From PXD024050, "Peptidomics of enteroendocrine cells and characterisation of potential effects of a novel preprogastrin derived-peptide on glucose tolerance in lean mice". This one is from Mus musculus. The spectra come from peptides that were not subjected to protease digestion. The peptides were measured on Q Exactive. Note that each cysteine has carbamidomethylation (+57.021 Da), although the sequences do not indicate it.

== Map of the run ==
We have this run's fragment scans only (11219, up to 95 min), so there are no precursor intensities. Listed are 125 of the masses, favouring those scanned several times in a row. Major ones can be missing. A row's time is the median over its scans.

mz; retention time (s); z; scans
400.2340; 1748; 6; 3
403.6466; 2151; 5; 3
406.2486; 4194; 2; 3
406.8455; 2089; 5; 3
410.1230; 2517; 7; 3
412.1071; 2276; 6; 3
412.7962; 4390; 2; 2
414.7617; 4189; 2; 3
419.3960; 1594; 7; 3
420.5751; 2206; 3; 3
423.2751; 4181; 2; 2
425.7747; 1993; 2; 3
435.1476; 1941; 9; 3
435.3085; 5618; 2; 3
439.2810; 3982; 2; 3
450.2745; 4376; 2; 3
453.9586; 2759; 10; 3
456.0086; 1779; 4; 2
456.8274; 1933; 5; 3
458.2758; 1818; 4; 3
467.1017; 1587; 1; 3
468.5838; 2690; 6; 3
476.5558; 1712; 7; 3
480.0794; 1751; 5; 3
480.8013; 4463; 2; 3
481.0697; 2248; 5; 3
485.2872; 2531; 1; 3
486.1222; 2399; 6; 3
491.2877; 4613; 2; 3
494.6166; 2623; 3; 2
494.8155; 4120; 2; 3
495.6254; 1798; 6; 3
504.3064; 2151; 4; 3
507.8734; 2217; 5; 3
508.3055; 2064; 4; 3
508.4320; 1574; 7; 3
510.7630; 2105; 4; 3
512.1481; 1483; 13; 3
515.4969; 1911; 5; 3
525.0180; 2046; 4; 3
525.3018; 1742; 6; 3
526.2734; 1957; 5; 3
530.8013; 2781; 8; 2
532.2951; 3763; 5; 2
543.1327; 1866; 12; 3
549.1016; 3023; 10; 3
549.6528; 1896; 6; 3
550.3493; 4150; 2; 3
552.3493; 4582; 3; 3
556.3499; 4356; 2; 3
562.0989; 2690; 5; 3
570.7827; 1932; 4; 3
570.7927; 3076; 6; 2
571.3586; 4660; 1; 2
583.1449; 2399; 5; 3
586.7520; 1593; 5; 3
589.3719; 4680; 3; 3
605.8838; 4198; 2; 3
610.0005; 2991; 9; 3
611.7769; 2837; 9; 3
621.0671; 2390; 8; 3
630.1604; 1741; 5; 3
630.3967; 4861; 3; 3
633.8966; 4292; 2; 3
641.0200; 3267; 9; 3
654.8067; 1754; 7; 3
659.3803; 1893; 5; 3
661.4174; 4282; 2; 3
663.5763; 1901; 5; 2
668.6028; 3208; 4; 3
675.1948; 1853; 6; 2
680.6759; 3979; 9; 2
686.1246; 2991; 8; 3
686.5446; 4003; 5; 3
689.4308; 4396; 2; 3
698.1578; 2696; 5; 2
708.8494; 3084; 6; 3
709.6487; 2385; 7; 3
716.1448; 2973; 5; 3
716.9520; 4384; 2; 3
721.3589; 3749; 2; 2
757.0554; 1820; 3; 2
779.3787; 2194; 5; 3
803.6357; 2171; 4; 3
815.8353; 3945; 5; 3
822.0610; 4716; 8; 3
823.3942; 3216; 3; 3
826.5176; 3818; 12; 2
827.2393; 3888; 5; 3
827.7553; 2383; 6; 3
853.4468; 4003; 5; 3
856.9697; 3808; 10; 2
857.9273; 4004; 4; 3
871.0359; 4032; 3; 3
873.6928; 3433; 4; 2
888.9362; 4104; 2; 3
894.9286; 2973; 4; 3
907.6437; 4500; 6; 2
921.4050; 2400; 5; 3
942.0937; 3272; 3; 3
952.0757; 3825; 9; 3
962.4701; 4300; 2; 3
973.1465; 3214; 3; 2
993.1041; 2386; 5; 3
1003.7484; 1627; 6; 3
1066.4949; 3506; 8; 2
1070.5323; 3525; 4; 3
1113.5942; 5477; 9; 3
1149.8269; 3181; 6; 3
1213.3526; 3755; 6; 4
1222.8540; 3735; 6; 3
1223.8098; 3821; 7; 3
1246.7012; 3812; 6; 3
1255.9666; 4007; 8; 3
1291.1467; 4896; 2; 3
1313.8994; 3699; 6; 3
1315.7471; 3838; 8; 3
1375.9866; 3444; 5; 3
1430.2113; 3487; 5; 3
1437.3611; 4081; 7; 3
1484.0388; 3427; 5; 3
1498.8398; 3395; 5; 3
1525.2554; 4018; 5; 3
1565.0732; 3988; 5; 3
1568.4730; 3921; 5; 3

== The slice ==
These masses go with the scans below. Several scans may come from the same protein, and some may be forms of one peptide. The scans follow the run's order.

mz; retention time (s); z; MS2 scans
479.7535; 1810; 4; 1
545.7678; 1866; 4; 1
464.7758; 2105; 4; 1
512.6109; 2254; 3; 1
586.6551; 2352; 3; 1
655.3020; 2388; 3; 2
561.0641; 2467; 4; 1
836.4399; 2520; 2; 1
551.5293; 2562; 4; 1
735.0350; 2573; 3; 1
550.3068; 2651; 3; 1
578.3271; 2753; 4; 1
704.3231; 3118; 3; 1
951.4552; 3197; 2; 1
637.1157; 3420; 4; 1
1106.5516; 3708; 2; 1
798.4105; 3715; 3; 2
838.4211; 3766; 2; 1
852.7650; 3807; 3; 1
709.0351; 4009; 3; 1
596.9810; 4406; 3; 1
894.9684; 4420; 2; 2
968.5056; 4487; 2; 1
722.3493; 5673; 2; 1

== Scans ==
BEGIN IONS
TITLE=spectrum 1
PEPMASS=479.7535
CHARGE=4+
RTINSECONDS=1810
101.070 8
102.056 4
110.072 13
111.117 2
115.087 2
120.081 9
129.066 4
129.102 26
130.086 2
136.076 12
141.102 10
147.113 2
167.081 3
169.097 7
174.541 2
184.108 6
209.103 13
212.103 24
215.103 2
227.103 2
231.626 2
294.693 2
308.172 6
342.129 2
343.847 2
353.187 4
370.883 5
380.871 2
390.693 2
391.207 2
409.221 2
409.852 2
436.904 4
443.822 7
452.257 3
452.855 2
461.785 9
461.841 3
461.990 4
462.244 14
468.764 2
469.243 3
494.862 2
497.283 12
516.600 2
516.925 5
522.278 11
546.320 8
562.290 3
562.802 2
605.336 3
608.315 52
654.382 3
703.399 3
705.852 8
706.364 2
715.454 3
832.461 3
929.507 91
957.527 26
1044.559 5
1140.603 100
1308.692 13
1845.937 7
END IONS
Sequence: AHVTAQPAPNPEDLKRAT
Chance of being right: 99%
Source protein: Alpha-2-macroglobulin (A2M, Q7SIH1, Bos taurus), a common contaminant
Annotation: 1140.603: y10, 929.507: y8, 608.315: b6, 212.103: internal-PN, 462.244: b5-H2O, 110.072: imm(H), 1308.692: y12, 209.103: b2, 522.278: y9^2, 141.102: internal-PA-CO, 101.070: imm(Q), 169.097: internal-PA, 308.172: b3, 184.108: internal-PN-CO, 436.904: y12^3, 353.187: b7^2, 102.056: y1-H2O, 562.290: y10-NH3^2, 832.461: y7, 409.221: b4, 391.207: b4-H2O, 294.693: y5^2, 380.871: y10^3, 231.626: b5-H2O^2, 342.129: internal-PED, 227.103: internal-PE

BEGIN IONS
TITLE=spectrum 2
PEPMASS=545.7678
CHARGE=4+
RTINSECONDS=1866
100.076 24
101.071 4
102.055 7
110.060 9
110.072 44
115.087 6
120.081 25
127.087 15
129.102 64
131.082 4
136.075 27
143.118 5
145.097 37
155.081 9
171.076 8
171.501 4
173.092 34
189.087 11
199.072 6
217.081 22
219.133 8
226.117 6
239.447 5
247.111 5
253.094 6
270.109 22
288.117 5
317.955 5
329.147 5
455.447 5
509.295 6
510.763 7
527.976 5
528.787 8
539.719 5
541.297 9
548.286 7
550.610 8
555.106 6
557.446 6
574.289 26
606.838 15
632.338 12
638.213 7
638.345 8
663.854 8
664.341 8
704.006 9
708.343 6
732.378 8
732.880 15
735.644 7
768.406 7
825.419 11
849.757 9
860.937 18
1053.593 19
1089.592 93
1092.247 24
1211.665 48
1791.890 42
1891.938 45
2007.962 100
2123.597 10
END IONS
Sequence: ATDTAADAHDPARPGAKVSESL
Chance of being right: 90%
Source protein: Alpha-2-macroglobulin (A2M, Q7SIH1, Bos taurus), a common contaminant
Annotation: 2007.962: y20, 1211.665: y12, 110.072: imm(H), 1791.890: y18, 145.097: a2, 173.092: b2, 574.289: y17^3, 217.081: internal-TD, 270.109: b3-H2O, 860.937: y17^2, 825.419: y16^2, 189.087: internal-TD-CO, 155.081: b2-H2O, 550.610: y16^3, 219.133: y2, 663.854: y13^2, 732.378: y14^2, 102.055: imm(E), 226.117: internal-PGA, 199.072: internal-TD-H2O, 253.094: internal-HD, 288.117: b3, 329.147: internal-AADA

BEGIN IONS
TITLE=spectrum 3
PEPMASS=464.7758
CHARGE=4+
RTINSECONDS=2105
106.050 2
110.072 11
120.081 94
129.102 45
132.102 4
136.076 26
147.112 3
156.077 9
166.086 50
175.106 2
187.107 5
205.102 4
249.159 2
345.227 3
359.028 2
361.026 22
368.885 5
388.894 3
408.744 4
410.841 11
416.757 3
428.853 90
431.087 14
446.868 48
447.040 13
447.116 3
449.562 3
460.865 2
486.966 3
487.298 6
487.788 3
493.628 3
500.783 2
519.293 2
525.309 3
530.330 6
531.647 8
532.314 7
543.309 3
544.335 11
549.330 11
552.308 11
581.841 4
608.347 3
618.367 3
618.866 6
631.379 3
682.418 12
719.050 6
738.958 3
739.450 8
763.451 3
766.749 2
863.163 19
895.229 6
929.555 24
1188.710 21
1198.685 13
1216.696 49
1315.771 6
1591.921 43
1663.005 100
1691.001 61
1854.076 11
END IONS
Sequence: YLRKKFGKDVKIDVF
Chance of being right: 90%
Source protein: Prenylcysteine oxidase 1 (Pcyox1, Q9CQF9)
Annotation: 1663.005: a14, 120.081: imm(F), 1691.001: b14, 166.086: y1, 1591.921: b13, 136.076: imm(Y), 682.418: b11^2, 618.367: b10^2, 345.227: b5^2, 738.958: b12^2, 249.159: a2

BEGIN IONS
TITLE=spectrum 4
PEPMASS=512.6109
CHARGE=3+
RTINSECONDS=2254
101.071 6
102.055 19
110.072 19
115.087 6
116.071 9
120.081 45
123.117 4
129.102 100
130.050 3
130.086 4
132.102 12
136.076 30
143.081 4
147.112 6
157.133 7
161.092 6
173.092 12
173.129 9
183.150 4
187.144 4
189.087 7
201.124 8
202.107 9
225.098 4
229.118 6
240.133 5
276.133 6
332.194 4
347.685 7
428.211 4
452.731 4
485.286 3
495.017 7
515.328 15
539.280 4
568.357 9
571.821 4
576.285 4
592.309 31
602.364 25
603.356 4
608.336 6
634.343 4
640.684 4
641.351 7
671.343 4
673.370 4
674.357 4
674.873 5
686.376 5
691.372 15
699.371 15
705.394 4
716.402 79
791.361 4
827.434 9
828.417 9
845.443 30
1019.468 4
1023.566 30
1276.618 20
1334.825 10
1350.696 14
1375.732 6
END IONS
Sequence: STKFQVENSNRLL
Chance of being right: 99%
Source protein: Alpha-2-macroglobulin (A2M, Q7SIH1, Bos taurus), a common contaminant
Annotation: 716.402: y6, 120.081: imm(F), 592.309: b5, 845.443: y7, 602.364: y5, 102.055: imm(E), 699.371: y6-NH3, 515.328: y4, 691.372: b6, 132.102: y1, 828.417: y7-NH3, 827.434: y7-H2O, 189.087: b2, 161.092: a2, 101.071: imm(Q), 674.357: b6-NH3, 673.370: b6-H2O

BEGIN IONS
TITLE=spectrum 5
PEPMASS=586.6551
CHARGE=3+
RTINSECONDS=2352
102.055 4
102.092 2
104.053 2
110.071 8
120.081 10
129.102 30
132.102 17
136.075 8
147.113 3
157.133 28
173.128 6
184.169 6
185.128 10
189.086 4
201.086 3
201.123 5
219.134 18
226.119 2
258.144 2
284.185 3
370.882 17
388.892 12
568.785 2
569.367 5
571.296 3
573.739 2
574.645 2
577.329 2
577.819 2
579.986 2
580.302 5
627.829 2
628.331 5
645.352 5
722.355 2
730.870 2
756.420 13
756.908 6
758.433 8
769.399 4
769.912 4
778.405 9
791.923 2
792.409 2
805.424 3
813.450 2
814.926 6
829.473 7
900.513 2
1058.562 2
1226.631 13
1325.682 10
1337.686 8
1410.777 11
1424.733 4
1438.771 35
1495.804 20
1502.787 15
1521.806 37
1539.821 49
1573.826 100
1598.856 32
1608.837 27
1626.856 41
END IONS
Sequence: ALAGNQERRTEVLTSL
Chance of being right: 90%
Source protein: Alpha-2-macroglobulin (A2M, Q7SIH1, Bos taurus), a common contaminant
Annotation: 1573.826: y14, 1539.821: b14, 1626.856: b15, 1521.806: b14-H2O, 1438.771: b13, 1598.856: a15, 157.133: a2, 1608.837: b15-H2O, 219.134: y2, 132.102: y1, 1502.787: y13, 1226.631: b11, 1410.777: a13, 185.128: b2, 1325.682: b12, 778.405: y14-H2O^2, 201.123: y2-H2O, 102.055: imm(E), 189.086: internal-TS, 805.424: b15-NH3^2, 900.513: y8-H2O

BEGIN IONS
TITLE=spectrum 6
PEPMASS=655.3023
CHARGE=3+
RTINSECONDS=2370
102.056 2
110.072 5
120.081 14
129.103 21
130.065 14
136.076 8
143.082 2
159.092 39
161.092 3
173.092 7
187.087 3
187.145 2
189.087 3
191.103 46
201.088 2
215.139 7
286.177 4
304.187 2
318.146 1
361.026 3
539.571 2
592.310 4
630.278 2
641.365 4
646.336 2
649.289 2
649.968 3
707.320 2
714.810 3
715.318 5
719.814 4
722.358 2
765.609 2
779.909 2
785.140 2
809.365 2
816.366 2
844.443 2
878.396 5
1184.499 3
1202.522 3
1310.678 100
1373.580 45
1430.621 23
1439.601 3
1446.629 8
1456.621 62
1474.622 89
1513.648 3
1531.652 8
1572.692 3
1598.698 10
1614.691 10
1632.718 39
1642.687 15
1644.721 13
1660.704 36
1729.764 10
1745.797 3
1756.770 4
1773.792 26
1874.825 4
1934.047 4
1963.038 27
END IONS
Sequence: STFGEHRGNSEGNTWLTA
Chance of being right: 90%
Source protein: Alpha-2-macroglobulin (A2M, Q7SIH1, Bos taurus), a common contaminant
Annotation: 1474.622: b14, 1456.621: b14-H2O, 191.103: y2, 1373.580: b13, 159.092: imm(W), 1632.718: a15, 1660.704: b15, 1773.792: b16, 1642.687: b15-H2O, 120.081: imm(F), 1446.629: a14, 173.092: y2-H2O, 215.139: internal-LT, 878.396: b16-H2O^2, 110.072: imm(H), 1874.825: b17, 1756.770: b16-NH3, 286.177: y3-H2O, 189.087: b2, 1202.522: b11, 1745.797: a16, 161.092: a2, 1184.499: b11-H2O, 102.056: imm(E), 649.289: prec-H2O^3, 187.145: internal-LT-CO, 630.278: b12^2, 304.187: y3, 318.146: b3-H2O

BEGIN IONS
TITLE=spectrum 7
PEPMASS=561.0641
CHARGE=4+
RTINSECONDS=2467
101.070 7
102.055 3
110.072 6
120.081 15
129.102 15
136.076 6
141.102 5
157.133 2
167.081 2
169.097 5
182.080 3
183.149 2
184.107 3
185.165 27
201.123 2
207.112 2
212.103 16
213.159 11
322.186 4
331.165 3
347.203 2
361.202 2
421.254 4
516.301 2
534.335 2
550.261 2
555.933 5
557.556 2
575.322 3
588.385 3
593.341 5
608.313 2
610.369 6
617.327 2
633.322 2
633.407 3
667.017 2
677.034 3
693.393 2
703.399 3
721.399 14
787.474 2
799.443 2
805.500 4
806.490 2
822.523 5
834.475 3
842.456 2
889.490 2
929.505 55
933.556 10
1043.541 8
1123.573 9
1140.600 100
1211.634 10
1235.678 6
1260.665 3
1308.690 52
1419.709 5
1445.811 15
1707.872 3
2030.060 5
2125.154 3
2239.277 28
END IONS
Against scan 1, this peptide measures about 325.24 Da heavier. Recurring here: that scan's y8, y10 and y12. Shifted by that mass: that scan's b2 to 534.335 (b5 here), b3 to 633.407 (b6 here), b6 to 933.556 (b9 here).
Sequence: VILAHVTAQPAPNPEDLKRAT
Chance of being right: 99%
Source protein: Alpha-2-macroglobulin (A2M, Q7SIH1, Bos taurus), a common contaminant
Annotation: 1140.600: y10, 929.505: y8, 1308.690: y12, 185.165: a2, 212.103: internal-PN, 213.159: b2, 933.556: b9, 1211.634: y11, 1123.573: y10-NH3, 1043.541: y9, 101.070: imm(Q), 110.072: imm(H), 141.102: internal-PA-CO, 1419.709: y13-NH3, 169.097: internal-PA, 421.254: internal-LAHV, 805.500: b8, 322.186: internal-LAH, 703.399: y6, 677.034: y19^3, 184.107: internal-PN-CO, 2125.154: y20-NH3, 1707.872: y16, 588.385: y5, 102.055: y1-H2O, 633.407: b6, 787.474: b8-H2O, 534.335: b5, 347.203: y3, 201.123: internal-VT

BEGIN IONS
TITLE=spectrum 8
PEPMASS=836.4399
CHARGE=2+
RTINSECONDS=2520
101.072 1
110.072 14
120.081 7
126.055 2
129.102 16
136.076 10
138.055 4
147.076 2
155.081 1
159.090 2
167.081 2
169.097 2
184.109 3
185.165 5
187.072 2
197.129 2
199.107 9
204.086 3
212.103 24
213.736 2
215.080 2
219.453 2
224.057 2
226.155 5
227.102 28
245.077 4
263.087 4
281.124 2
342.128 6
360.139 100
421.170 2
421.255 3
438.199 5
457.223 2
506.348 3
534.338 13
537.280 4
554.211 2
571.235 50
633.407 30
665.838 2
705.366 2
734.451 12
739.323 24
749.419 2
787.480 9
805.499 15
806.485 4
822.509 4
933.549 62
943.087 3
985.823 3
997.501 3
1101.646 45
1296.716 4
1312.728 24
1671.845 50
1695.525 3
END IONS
Against scan 7, this peptide measures about 569.36 Da lighter. Recurring here: scan 7's b5, b6 and b9. Moved by the same mass: scan 7's y8 to 360.139 (y3 here), y10 to 571.235 (y5 here), y12 to 739.323 (y7 here).
Sequence: VILAHVTAQPAPNPED
Chance of being right: 99%
Source protein: Alpha-2-macroglobulin (A2M, Q7SIH1, Bos taurus), a common contaminant
Annotation: 360.139: y3, 933.549: b9, 571.235: y5, 1101.646: b11, 633.407: b6, 227.102: internal-PE, 212.103: internal-PN, 739.323: y7, 1312.728: b13, 110.072: imm(H), 534.338: b5, 734.451: b7, 787.480: b8-H2O, 199.107: internal-PE-CO, 342.128: y3-H2O, 185.165: a2, 438.199: internal-PNPE, 263.087: y2, 245.077: y2-H2O, 184.109: internal-PN-CO, 421.255: internal-LAHV, 554.211: y5-NH3, 169.097: internal-PA, 101.072: imm(Q)

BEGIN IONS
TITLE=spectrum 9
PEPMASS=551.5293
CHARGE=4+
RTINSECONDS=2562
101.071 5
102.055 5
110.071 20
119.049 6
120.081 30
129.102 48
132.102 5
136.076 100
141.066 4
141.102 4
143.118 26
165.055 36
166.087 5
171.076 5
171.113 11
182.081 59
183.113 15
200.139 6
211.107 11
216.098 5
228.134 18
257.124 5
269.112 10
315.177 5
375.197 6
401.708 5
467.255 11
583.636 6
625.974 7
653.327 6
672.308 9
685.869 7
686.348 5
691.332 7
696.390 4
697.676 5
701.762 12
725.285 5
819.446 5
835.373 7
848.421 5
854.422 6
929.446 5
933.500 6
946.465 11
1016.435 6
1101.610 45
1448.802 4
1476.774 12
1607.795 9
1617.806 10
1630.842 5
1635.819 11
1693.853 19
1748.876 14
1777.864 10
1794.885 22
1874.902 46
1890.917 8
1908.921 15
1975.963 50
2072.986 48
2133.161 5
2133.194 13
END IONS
Sequence: LNTGYQRQLLYKHFDGSY
Chance of being right: 90%
Source protein: Alpha-2-macroglobulin (A2M, Q7SIH1, Bos taurus), a common contaminant
Annotation: 136.076: imm(Y), 182.081: y1, 1975.963: y16, 2072.986: y17-NH3, 1874.902: y15, 120.081: imm(F), 110.071: imm(H), 228.134: b2, 211.107: b2-NH3, 269.112: y2, 835.373: y7-H2O, 200.139: a2, 1016.435: y8, 101.071: imm(Q), 216.098: internal-NT, 725.285: y6, 929.446: y15-NH3^2

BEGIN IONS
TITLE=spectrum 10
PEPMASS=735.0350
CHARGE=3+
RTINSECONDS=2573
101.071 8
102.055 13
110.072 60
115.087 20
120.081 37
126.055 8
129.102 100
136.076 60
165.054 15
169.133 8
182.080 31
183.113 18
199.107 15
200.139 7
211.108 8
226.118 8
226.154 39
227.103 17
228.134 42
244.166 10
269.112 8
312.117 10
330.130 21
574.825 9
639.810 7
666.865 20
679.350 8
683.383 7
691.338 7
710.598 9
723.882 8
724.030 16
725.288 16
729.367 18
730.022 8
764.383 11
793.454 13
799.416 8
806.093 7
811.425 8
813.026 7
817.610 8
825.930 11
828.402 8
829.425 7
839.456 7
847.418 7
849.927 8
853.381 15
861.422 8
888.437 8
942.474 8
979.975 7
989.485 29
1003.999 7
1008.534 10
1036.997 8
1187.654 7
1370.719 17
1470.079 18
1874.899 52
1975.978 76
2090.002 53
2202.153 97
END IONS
The same neutral mass as scan 9, in a different charge state and at about the same time. Recurring here: scan 9's b2, y1, y2, y6, y15 and y16.
Sequence: LNTGYQRQLLYKHFDGSY
Chance of being right: 90%
Source protein: Alpha-2-macroglobulin (A2M, Q7SIH1, Bos taurus), a common contaminant
Annotation: 1975.978: y16, 110.072: imm(H), 136.076: imm(Y), 2090.002: y17, 1874.899: y15, 228.134: b2, 120.081: imm(F), 182.080: y1, 729.367: prec-NH3^3, 725.288: y6, 853.381: y7, 101.071: imm(Q), 269.112: y2, 1036.997: y17-NH3^2, 211.108: b2-NH3, 1187.654: b10, 200.139: a2, 979.975: y16-NH3^2

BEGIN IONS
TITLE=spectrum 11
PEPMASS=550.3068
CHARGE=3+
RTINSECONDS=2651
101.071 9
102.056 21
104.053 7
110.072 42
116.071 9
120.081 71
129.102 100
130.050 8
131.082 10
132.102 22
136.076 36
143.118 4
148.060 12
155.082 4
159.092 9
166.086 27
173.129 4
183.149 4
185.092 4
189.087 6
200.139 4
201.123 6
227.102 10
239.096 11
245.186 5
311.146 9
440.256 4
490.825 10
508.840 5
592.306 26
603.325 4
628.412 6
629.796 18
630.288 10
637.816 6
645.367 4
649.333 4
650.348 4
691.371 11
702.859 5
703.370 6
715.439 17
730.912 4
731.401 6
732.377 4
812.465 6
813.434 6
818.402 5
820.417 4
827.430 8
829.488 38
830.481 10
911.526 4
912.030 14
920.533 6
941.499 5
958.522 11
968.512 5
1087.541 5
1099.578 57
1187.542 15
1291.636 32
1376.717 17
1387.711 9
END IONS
Relative to scan 4, the neutral mass is about 113.09 Da heavier. Shared peaks include that scan's b2, b5, b6 and y1. Shifted by that mass: scan 4's y4 to 628.412 (y5 here), y5 to 715.439 (y6 here), y6 to 829.488 (y7 here), y7 to 958.522 (y8 here).
Sequence: STKFQVENSNRLLL
Chance of being right: 99%
Source protein: Alpha-2-macroglobulin (A2M, Q7SIH1, Bos taurus), a common contaminant
Annotation: 120.081: imm(F), 829.488: y7, 1291.636: b11, 592.306: b5, 132.102: y1, 102.056: imm(E), 715.439: y6, 691.371: b6, 958.522: y8, 159.092: b3^2, 101.071: imm(Q), 1387.711: b12-NH3, 189.087: b2, 812.465: y7-NH3, 637.816: b11-NH3^2, 628.412: y5, 941.499: y8-NH3, 245.186: y2, 702.859: b12^2, 730.912: y12^2, 820.417: b7

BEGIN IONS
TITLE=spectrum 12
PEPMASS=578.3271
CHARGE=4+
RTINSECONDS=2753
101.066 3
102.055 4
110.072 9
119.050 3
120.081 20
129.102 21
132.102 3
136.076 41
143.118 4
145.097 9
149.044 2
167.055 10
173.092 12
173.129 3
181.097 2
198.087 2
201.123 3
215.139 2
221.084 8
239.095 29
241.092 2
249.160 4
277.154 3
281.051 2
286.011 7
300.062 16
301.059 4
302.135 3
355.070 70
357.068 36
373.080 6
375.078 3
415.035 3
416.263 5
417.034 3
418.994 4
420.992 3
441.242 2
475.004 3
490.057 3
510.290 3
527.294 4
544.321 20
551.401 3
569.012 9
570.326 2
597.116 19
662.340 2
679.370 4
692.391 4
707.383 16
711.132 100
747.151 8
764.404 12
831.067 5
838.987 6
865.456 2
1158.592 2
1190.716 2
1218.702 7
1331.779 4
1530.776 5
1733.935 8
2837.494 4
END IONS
Sequence: TAELKSKAILYLNTGYQRQL
Chance of being right: 99%
Source protein: Alpha-2-macroglobulin (A2M, Q7SIH1, Bos taurus), a common contaminant
Annotation: 136.076: imm(Y), 544.321: y4, 707.383: y5, 173.092: b2, 764.404: y6, 145.097: a2, 1218.702: b11, 416.263: y3, 527.294: y4-NH3, 102.055: imm(E), 1331.779: b12, 302.135: b3, 132.102: y1, 865.456: y7, 1190.716: a11

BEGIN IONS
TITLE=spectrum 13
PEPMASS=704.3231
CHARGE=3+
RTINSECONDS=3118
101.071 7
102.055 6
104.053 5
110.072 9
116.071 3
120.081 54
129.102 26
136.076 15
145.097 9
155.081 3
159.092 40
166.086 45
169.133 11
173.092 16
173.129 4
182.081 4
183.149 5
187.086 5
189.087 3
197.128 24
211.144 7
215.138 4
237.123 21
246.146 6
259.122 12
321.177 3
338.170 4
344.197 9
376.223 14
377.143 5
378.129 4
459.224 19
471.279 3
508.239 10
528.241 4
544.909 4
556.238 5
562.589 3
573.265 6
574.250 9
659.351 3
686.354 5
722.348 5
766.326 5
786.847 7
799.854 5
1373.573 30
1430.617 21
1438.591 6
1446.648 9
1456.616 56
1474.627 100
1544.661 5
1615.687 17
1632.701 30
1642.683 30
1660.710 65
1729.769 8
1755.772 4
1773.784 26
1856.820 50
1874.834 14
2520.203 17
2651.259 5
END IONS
Against scan 6, the neutral mass is about 147.06 Da heavier. Recurring here: scan 6's b2, b13, b14, b15, b16 and b17. Shifted by that mass: scan 6's y2 to 338.170 (y3 here).
Sequence: STFGEHRGNSEGNTWLTAF
Chance of being right: 90%
Source protein: Alpha-2-macroglobulin (A2M, Q7SIH1, Bos taurus), a common contaminant
Annotation: 1474.627: b14, 1660.710: b15, 1456.616: b14-H2O, 120.081: imm(F), 1856.820: b17-H2O, 166.086: y1, 159.092: imm(W), 1373.573: b13, 1632.701: a15, 1642.683: b15-H2O, 1773.784: b16, 197.128: internal-LT-H2O, 237.123: y2, 173.092: internal-TA, 1874.834: b17, 145.097: internal-TA-CO, 110.072: imm(H), 102.055: imm(E), 338.170: y3, 215.138: internal-LT, 1755.772: b16-H2O, 189.087: b2, 155.081: internal-TA-H2O

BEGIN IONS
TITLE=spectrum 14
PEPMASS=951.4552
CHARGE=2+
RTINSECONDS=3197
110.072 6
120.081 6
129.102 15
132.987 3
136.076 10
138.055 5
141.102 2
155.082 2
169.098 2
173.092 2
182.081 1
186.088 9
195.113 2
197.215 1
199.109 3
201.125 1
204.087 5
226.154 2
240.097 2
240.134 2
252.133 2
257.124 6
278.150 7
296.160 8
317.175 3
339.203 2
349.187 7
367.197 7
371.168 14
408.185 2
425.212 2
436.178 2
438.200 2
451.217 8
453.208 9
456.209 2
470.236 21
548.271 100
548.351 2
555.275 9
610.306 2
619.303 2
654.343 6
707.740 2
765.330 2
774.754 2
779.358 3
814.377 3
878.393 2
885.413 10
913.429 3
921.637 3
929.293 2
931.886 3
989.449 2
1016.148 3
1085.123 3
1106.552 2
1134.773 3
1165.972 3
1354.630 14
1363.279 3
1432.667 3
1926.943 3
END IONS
Sequence: NAANVPAGTEVVCAPPTAY
Chance of being right: 99%
Source protein: Triosephosphate isomerase (Tpi1, P17751)
Annotation: 548.271: y5, 470.236: b5, 1354.630: b14, 371.168: b4, 136.076: imm(Y), 453.208: b5-NH3, 555.275: internal-PAGTEV, 186.088: b2, 296.160: internal-PPT, 451.217: y4, 367.197: internal-APPT, 278.150: internal-PPT-H2O, 257.124: b3, 199.109: internal-PT, 1432.667: y14, 779.358: b9-NH3, 1106.552: b12-NH3, 456.209: internal-PAGTE, 619.303: y6, 878.393: y8, 155.082: internal-TA-H2O, 240.097: b3-NH3, 141.102: internal-PA-CO, 195.113: internal-PP, 169.098: internal-PA, 173.092: internal-TA, 182.081: y1

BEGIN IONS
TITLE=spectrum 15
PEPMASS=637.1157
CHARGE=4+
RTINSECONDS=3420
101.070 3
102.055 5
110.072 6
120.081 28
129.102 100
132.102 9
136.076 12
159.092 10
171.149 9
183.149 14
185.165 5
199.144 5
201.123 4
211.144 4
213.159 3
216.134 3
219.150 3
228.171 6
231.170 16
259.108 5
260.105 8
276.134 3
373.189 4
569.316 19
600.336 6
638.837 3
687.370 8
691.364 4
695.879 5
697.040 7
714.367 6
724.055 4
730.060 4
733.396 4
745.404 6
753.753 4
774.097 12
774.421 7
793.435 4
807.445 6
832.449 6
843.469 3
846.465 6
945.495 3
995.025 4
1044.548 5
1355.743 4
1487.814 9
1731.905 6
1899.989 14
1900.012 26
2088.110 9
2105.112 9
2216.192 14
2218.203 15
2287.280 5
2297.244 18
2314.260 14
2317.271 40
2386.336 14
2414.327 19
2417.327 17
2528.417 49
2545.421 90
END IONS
Sequence: KVVFEQTKVIADNVKDWSKVVL
Chance of being right: 90%
Source protein: Triosephosphate isomerase (Tpi1, P17751)
Annotation: 2545.421: prec, 120.081: imm(F), 2414.327: b21, 2297.244: b20-H2O, 2417.327: y21, 231.170: y2, 2216.192: b19, 2386.336: a21, 159.092: imm(W), 132.102: y1, 2088.110: b18, 687.370: y12^2, 228.171: b2, 832.449: b7, 846.465: y7, 102.055: imm(E), 1044.548: b18^2, 211.144: b2-NH3, 101.070: imm(Q), 213.159: y2-H2O

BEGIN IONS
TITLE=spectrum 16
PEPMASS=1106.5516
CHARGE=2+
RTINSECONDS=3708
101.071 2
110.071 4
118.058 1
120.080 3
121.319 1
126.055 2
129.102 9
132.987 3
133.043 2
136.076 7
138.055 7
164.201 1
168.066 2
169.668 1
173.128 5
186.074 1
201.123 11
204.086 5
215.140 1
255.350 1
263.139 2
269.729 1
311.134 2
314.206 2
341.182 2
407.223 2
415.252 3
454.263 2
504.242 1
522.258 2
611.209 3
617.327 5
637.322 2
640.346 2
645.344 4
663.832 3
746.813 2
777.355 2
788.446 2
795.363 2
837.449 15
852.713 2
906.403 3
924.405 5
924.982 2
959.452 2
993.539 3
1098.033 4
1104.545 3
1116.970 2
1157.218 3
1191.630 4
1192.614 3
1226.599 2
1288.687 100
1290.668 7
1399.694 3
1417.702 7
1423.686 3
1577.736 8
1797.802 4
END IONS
Sequence: SLLTGYCEPPTGVSLREGLY
Chance of being right: 99%
Source protein: Cytochrome c1, heme protein, mitochondrial (Cyc1, Q9D0M3)
Annotation: 1288.687: y12, 837.449: y7, 201.123: b2, 1577.736: y14, 1417.702: y13, 136.076: imm(Y), 617.327: b6-H2O, 173.128: a2, 924.405: b8, 1797.802: y16, 1191.630: y11, 1098.033: prec-NH3^2, 1399.694: y13-H2O, 993.539: y9, 415.252: b4, 906.403: b8-H2O, 637.322: y5, 959.452: b18^2, 133.043: imm(C(cam)), 795.363: b7, 454.263: b5-H2O, 777.355: b7-H2O, 314.206: b3, 215.140: internal-LT

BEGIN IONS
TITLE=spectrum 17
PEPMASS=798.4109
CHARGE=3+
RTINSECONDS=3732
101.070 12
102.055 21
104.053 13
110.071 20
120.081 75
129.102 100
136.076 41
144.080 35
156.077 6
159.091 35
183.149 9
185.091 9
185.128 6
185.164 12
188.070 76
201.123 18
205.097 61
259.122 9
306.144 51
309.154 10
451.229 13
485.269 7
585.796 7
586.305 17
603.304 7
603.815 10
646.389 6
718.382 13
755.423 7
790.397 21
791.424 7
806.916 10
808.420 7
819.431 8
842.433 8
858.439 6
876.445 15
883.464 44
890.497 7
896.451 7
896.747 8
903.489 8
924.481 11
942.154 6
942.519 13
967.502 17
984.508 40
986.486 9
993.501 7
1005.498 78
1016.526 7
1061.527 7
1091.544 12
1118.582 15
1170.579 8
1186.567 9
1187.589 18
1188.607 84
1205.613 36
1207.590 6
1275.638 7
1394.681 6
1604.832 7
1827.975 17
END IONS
Sequence: KVTNGAFTGEISPGMIKDLGATW
Chance of being right: 99%
Source protein: Triosephosphate isomerase (Tpi1, P17751)
Annotation: 1188.607: y11, 1005.498: b10, 120.081: imm(F), 205.097: y1, 306.144: y2, 1205.613: b12, 159.091: imm(W), 790.397: y7, 102.055: imm(E), 1187.589: b12-H2O, 201.123: internal-VT, 1118.582: b11, 876.445: b9, 718.382: b7, 104.053: imm(M), 1091.544: y10, 185.091: internal-SP, 819.431: b8, 903.489: y8, 1170.579: y11-H2O, 1275.638: y12, 1016.526: y9-H2O, 585.796: y11-H2O^2, 603.304: b12^2, 858.439: b9-H2O

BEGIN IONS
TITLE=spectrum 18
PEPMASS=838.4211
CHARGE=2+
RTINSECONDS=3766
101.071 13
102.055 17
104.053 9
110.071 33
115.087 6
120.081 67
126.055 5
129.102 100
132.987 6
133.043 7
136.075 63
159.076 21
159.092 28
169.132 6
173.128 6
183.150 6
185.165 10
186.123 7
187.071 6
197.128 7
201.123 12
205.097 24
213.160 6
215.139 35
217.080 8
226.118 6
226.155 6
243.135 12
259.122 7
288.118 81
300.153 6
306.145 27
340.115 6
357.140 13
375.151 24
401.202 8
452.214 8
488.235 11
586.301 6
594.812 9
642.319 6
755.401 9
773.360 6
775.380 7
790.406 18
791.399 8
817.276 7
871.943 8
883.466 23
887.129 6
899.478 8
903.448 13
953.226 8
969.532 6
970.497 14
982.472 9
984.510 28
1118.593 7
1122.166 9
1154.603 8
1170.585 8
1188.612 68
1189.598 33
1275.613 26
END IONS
Against scan 17, this peptide measures about 717.38 Da lighter. The peaks in common include that scan's y1, y2, y7 and y11. Shifted by that mass: that scan's b10 to 288.118 (b3 here), b11 to 401.202 (b4 here), b12 to 488.235 (b5 here).
Sequence: TGEISPGMIKDLGATW
Chance of being right: 99%
Source protein: Triosephosphate isomerase (Tpi1, P17751)
Annotation: 288.118: b3, 1188.612: y11, 159.092: imm(W), 306.145: y2, 205.097: y1, 159.076: b2, 790.406: y7, 102.055: imm(E), 488.235: b5, 594.812: y11^2, 104.053: imm(M), 1170.585: y11-H2O, 401.202: b4, 586.301: y11-NH3^2, 642.319: b7, 773.360: b8

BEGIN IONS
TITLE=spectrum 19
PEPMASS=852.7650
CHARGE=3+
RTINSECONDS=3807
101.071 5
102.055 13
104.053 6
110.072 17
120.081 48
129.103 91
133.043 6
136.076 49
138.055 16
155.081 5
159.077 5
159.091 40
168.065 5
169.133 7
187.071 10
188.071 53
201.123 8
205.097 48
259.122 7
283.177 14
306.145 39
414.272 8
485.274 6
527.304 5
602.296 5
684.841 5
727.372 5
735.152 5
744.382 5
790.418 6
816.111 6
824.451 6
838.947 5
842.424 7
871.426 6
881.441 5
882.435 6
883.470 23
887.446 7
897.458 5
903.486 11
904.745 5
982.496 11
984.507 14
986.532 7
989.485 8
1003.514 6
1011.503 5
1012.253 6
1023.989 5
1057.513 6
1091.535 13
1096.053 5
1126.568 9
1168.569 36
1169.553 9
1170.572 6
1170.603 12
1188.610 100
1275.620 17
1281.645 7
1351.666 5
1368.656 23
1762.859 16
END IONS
Compared with scan 17, this peptide measures about 163.06 Da heavier. Recurring here: scan 17's y1, y2, y8, y10, y11 and y12. Shifted by that mass: scan 17's b7 to 881.441 (b8 here), b8 to 982.496 (b9 here), b10 to 1168.569 (b11 here), b11 to 1281.645 (b12 here), b12 to 1368.656 (b13 here).
Sequence: YKVTNGAFTGEISPGMIKDLGATW
Chance of being right: 90%
Source protein: Triosephosphate isomerase (Tpi1, P17751)
Annotation: 1188.610: y11, 136.076: imm(Y), 205.097: y1, 120.081: imm(F), 159.091: imm(W), 306.145: y2, 1168.569: b11, 1368.656: b13, 1275.620: y12, 1091.535: y10, 102.055: imm(E), 1170.603: y11-H2O, 903.486: y8, 982.496: b9, 187.071: internal-GE, 201.123: internal-VT, 1281.645: b12, 790.418: y7, 104.053: imm(M), 684.841: b13^2, 1023.989: y20-H2O^2, 1351.666: b13-NH3, 881.441: b8, 155.081: internal-PG, 159.077: internal-TG

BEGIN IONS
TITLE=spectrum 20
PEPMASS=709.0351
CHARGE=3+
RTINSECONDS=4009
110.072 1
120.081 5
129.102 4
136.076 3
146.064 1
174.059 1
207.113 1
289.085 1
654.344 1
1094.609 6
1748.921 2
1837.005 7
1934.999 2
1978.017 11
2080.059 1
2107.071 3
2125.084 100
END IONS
Sequence: [Acetyl]-MDATLTAREIRERFINF
Chance of being right: 60%
Source protein: Alanine--tRNA ligase, cytoplasmic (Aars1, Q8BGQ7), if the peptide is right
Annotation: 2125.084: prec, 1837.005: y15, 1094.609: y8, 120.081: imm(F), 1934.999: y16-NH3, 1748.921: y14-NH3, 146.064: a1, 174.059: b1, 289.085: b2

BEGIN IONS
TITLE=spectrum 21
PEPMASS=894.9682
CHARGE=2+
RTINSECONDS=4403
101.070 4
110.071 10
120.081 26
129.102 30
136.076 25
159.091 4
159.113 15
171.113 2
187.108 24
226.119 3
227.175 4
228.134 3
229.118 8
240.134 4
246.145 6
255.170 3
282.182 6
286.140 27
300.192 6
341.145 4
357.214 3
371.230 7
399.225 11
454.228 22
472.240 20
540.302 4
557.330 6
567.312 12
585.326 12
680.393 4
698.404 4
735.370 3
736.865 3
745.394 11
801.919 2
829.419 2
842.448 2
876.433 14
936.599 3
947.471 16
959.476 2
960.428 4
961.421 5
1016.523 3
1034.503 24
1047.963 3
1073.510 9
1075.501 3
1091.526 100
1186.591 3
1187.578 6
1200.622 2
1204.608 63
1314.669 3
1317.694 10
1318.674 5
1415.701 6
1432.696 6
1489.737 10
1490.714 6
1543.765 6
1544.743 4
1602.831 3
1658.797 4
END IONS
Sequence: SVLGDILGSAMRNTQNL
Chance of being right: 99%
Source protein: Alpha-2-macroglobulin (A2M, Q7SIH1, Bos taurus), a common contaminant
Annotation: 1091.526: y10, 1204.608: y11, 286.140: internal-LGD, 187.108: b2, 1034.503: y9, 454.228: b5-H2O, 472.240: b5, 947.471: y8, 159.113: a2, 876.433: y7, 567.312: b6-H2O, 585.326: b6, 399.225: internal-LGDI, 745.394: y6, 1489.737: y14, 1317.694: y12, 1073.510: y10-H2O, 229.118: y2-NH3, 371.230: internal-ILGS, 557.330: a6, 1187.578: y11-NH3, 246.145: y2, 1415.701: y13-NH3, 300.192: b3, 1543.765: b15, 282.182: b3-H2O, 680.393: b7-H2O, 698.404: b7, 101.070: imm(Q), 227.175: internal-IL, 736.865: y14-NH3^2, 357.214: b4, 1186.591: y11-H2O, 1602.831: y15, 1314.669: b13, 228.134: y2-H2O, 1200.622: b12, 829.419: b16^2, 171.113: internal-LG, 842.448: b9, 801.919: y15^2

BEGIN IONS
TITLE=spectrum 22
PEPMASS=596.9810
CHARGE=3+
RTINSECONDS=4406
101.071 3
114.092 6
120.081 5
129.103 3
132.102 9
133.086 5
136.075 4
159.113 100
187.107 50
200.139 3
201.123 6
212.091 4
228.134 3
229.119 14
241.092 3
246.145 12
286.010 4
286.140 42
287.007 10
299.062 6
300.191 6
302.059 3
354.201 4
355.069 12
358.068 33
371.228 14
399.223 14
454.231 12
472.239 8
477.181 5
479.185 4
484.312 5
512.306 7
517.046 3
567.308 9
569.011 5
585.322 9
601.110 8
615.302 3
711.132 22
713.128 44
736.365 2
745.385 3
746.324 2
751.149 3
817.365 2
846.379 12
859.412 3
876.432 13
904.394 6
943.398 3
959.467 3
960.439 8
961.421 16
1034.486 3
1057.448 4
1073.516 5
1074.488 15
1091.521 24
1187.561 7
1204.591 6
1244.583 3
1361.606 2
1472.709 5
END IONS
The same neutral mass as scan 21, in a different charge state and at about the same time. Shared peaks include that scan's b5, b6, y2, y6, y7, y9, y10 and y11.
Sequence: SVLGDILGSAMRNTQNL
Chance of being right: 99%
Source protein: Alpha-2-macroglobulin (A2M, Q7SIH1, Bos taurus), a common contaminant
Annotation: 159.113: a2, 187.107: b2, 286.140: internal-LGD, 1091.521: y10, 1074.488: y10-NH3, 399.223: internal-LGDI, 371.228: internal-ILGS, 229.119: y2-NH3, 876.432: y7, 246.145: y2, 454.231: b5-H2O, 132.102: y1, 567.308: b6-H2O, 585.322: b6, 472.239: b5, 1187.561: y11-NH3, 1204.591: y11, 114.092: y1-H2O, 300.191: b3, 1472.709: y14-NH3, 1073.516: y10-H2O, 859.412: y7-NH3, 1034.486: y9, 228.134: y2-H2O, 745.385: y6, 101.071: imm(Q), 736.365: y14-H2O^2

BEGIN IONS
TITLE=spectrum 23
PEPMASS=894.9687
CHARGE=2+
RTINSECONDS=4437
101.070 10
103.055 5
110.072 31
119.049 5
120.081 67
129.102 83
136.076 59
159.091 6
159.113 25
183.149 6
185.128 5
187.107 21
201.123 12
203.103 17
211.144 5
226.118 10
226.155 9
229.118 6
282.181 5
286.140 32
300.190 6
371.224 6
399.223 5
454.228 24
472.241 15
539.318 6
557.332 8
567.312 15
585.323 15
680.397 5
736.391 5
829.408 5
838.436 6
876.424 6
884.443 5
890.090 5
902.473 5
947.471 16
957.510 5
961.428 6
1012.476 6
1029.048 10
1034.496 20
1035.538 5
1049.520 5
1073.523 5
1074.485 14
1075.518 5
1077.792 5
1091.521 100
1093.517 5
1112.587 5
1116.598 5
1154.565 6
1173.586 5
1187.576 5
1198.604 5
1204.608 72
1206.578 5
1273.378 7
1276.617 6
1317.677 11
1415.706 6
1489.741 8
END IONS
Same precursor as scan 21. Recurring here: scan 21's b16^2, y7, y8, y9, y10, y11, y12 and y14.
Sequence: SVLGDILGSAMRNTQNL
Chance of being right: 99%
Source protein: Alpha-2-macroglobulin (A2M, Q7SIH1, Bos taurus), a common contaminant
Annotation: 1091.521: y10, 1204.608: y11, 286.140: internal-LGD, 159.113: a2, 454.228: b5-H2O, 187.107: b2, 1034.496: y9, 947.471: y8, 567.312: b6-H2O, 472.241: b5, 585.323: b6, 1074.485: y10-NH3, 1317.677: y12, 101.070: imm(Q), 1489.741: y14, 229.118: y2-NH3, 876.424: y7, 1415.706: b14, 300.190: b3, 371.224: internal-ILGS, 399.223: internal-LGDI, 1073.523: y10-H2O, 282.181: b3-H2O, 680.397: b7-H2O, 1187.576: y11-NH3, 829.408: b16^2

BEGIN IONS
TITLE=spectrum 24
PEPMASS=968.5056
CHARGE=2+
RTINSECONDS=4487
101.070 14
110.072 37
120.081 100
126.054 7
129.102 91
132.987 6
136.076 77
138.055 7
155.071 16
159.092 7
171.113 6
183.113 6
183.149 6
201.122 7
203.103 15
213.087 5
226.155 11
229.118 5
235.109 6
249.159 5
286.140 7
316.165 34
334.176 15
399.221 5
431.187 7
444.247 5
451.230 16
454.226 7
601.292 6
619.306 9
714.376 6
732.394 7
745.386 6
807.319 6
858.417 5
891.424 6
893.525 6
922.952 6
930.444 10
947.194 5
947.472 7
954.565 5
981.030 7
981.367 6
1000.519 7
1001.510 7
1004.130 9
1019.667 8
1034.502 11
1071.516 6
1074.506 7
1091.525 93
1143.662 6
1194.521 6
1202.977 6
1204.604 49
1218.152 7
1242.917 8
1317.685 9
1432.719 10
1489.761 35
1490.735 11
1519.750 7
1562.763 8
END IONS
Compared with scan 23, the neutral mass is about 147.07 Da heavier. Shared peaks include scan 23's y8, y9, y10, y11, y12 and y14. Moved by the same mass: that scan's b2 to 334.176 (b3 here), b5 to 619.306 (b6 here), b6 to 732.394 (b7 here).
Sequence: FSVLGDILGSAMRNTQNL
Chance of being right: 99%
Source protein: Alpha-2-macroglobulin (A2M, Q7SIH1, Bos taurus), a common contaminant
Annotation: 120.081: imm(F), 1091.525: y10, 1204.604: y11, 1489.761: y14, 316.165: b3-H2O, 334.176: b3, 101.070: imm(Q), 1034.502: y9, 1432.719: y13, 930.444: y8-NH3, 1317.685: y12, 619.306: b6, 732.394: b7, 1074.506: y10-NH3, 286.140: internal-LGD, 947.472: y8, 235.109: b2, 714.376: b7-H2O, 171.113: internal-LG, 601.292: b6-H2O, 745.386: y6, 858.417: y7-H2O, 229.118: y2-NH3, 399.221: internal-LGDI

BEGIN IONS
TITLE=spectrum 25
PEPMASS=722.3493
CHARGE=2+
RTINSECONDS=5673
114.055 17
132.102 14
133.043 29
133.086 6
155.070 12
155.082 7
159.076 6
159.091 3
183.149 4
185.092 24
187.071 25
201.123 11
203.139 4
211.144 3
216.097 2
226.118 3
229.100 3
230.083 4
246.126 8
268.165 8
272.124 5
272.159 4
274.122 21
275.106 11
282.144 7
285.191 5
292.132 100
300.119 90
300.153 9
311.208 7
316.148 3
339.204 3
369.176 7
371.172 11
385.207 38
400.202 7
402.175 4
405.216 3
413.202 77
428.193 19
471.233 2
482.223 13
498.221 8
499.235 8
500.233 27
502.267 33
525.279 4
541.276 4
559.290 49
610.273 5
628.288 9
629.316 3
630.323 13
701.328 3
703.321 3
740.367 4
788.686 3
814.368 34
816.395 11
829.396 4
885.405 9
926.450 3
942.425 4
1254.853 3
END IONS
Sequence: [Acetyl]-AADISQWAGPLCL
Chance of being right: 99%
Source protein: Phosphatidylethanolamine-binding protein 1 (Pebp1, P70296)
Annotation: 292.132: y2, 300.119: b3, 413.202: b4, 559.290: y5, 385.207: a4, 814.368: b7, 502.267: y4, 133.043: imm(C(cam)), 500.233: b5, 187.071: internal-AD, 185.092: b2, 274.122: y2-H2O, 428.193: internal-GPLC, 114.055: b1, 132.102: y1, 482.223: b5-H2O, 630.323: y6, 371.172: internal-PLC, 201.123: internal-IS, 816.395: y7, 300.153: internal-ADI, 885.405: b8, 628.288: b6, 268.165: internal-GPL, 155.082: internal-GP, 159.076: internal-AD-CO, 610.273: b6-H2O, 272.124: a3, 942.425: b9, 183.149: internal-PL-CO, 402.175: internal-SQW, 316.148: internal-DIS, 159.091: imm(W), 339.204: internal-AGPL, 226.118: internal-AGP, 211.144: internal-PL, 405.216: y3, 216.097: internal-SQ

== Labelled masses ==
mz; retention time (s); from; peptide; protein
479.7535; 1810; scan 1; AHVTAQPAPNPEDLKRAT; A2M of Bos taurus, a contaminant
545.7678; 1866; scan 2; ATDTAADAHDPARPGAKVSESL; A2M of Bos taurus, a contaminant
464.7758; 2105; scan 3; YLRKKFGKDVKIDVF; Pcyox1
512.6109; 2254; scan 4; STKFQVENSNRLL; A2M of Bos taurus, a contaminant
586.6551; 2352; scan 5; ALAGNQERRTEVLTSL; A2M of Bos taurus, a contaminant
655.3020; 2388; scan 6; STFGEHRGNSEGNTWLTA; A2M of Bos taurus, a contaminant
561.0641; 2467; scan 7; VILAHVTAQPAPNPEDLKRAT; A2M of Bos taurus, a contaminant
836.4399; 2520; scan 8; VILAHVTAQPAPNPED; A2M of Bos taurus, a contaminant
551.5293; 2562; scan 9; LNTGYQRQLLYKHFDGSY; A2M of Bos taurus, a contaminant
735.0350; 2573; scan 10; LNTGYQRQLLYKHFDGSY; A2M of Bos taurus, a contaminant
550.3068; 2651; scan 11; STKFQVENSNRLLL; A2M of Bos taurus, a contaminant
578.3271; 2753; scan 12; TAELKSKAILYLNTGYQRQL; A2M of Bos taurus, a contaminant
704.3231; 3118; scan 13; STFGEHRGNSEGNTWLTAF; A2M of Bos taurus, a contaminant
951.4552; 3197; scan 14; NAANVPAGTEVVCAPPTAY; Tpi1
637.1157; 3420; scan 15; KVVFEQTKVIADNVKDWSKVVL; Tpi1
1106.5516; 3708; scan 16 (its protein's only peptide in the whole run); SLLTGYCEPPTGVSLREGLY; Cyc1 (rests on one peptide)
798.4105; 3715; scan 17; KVTNGAFTGEISPGMIKDLGATW; Tpi1
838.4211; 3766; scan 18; TGEISPGMIKDLGATW; Tpi1
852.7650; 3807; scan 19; YKVTNGAFTGEISPGMIKDLGATW; Tpi1
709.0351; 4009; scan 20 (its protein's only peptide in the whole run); [Acetyl]-MDATLTAREIRERFINF (uncertain); Aars1, if the peptide is right (rests on one peptide)
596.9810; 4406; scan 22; SVLGDILGSAMRNTQNL; A2M of Bos taurus, a contaminant
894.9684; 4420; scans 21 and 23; SVLGDILGSAMRNTQNL; A2M of Bos taurus, a contaminant
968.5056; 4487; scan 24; FSVLGDILGSAMRNTQNL; A2M of Bos taurus, a contaminant
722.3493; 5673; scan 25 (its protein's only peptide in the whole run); [Acetyl]-AADISQWAGPLCL; Pebp1 (rests on one peptide)

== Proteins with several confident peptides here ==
- Scans 1, 2, 4, 5, 6, 7, 8, 9, 10, 11, 12, 13, 21, 22, 23 and 24: 13 peptides of Alpha-2-macroglobulin (A2M, Q7SIH1, Bos taurus), a common contaminant. These scans cover residues 947-968, 985-1002, 1034-1081, 1192-1207, 1249-1269 and 1324-1337 of its 1510 residues.
- Scans 14, 15, 17, 18 and 19: 5 peptides of Triosephosphate isomerase (Tpi1, P17751). These scans cover residues 30-48, 68-91 and 142-163 of its 249 residues.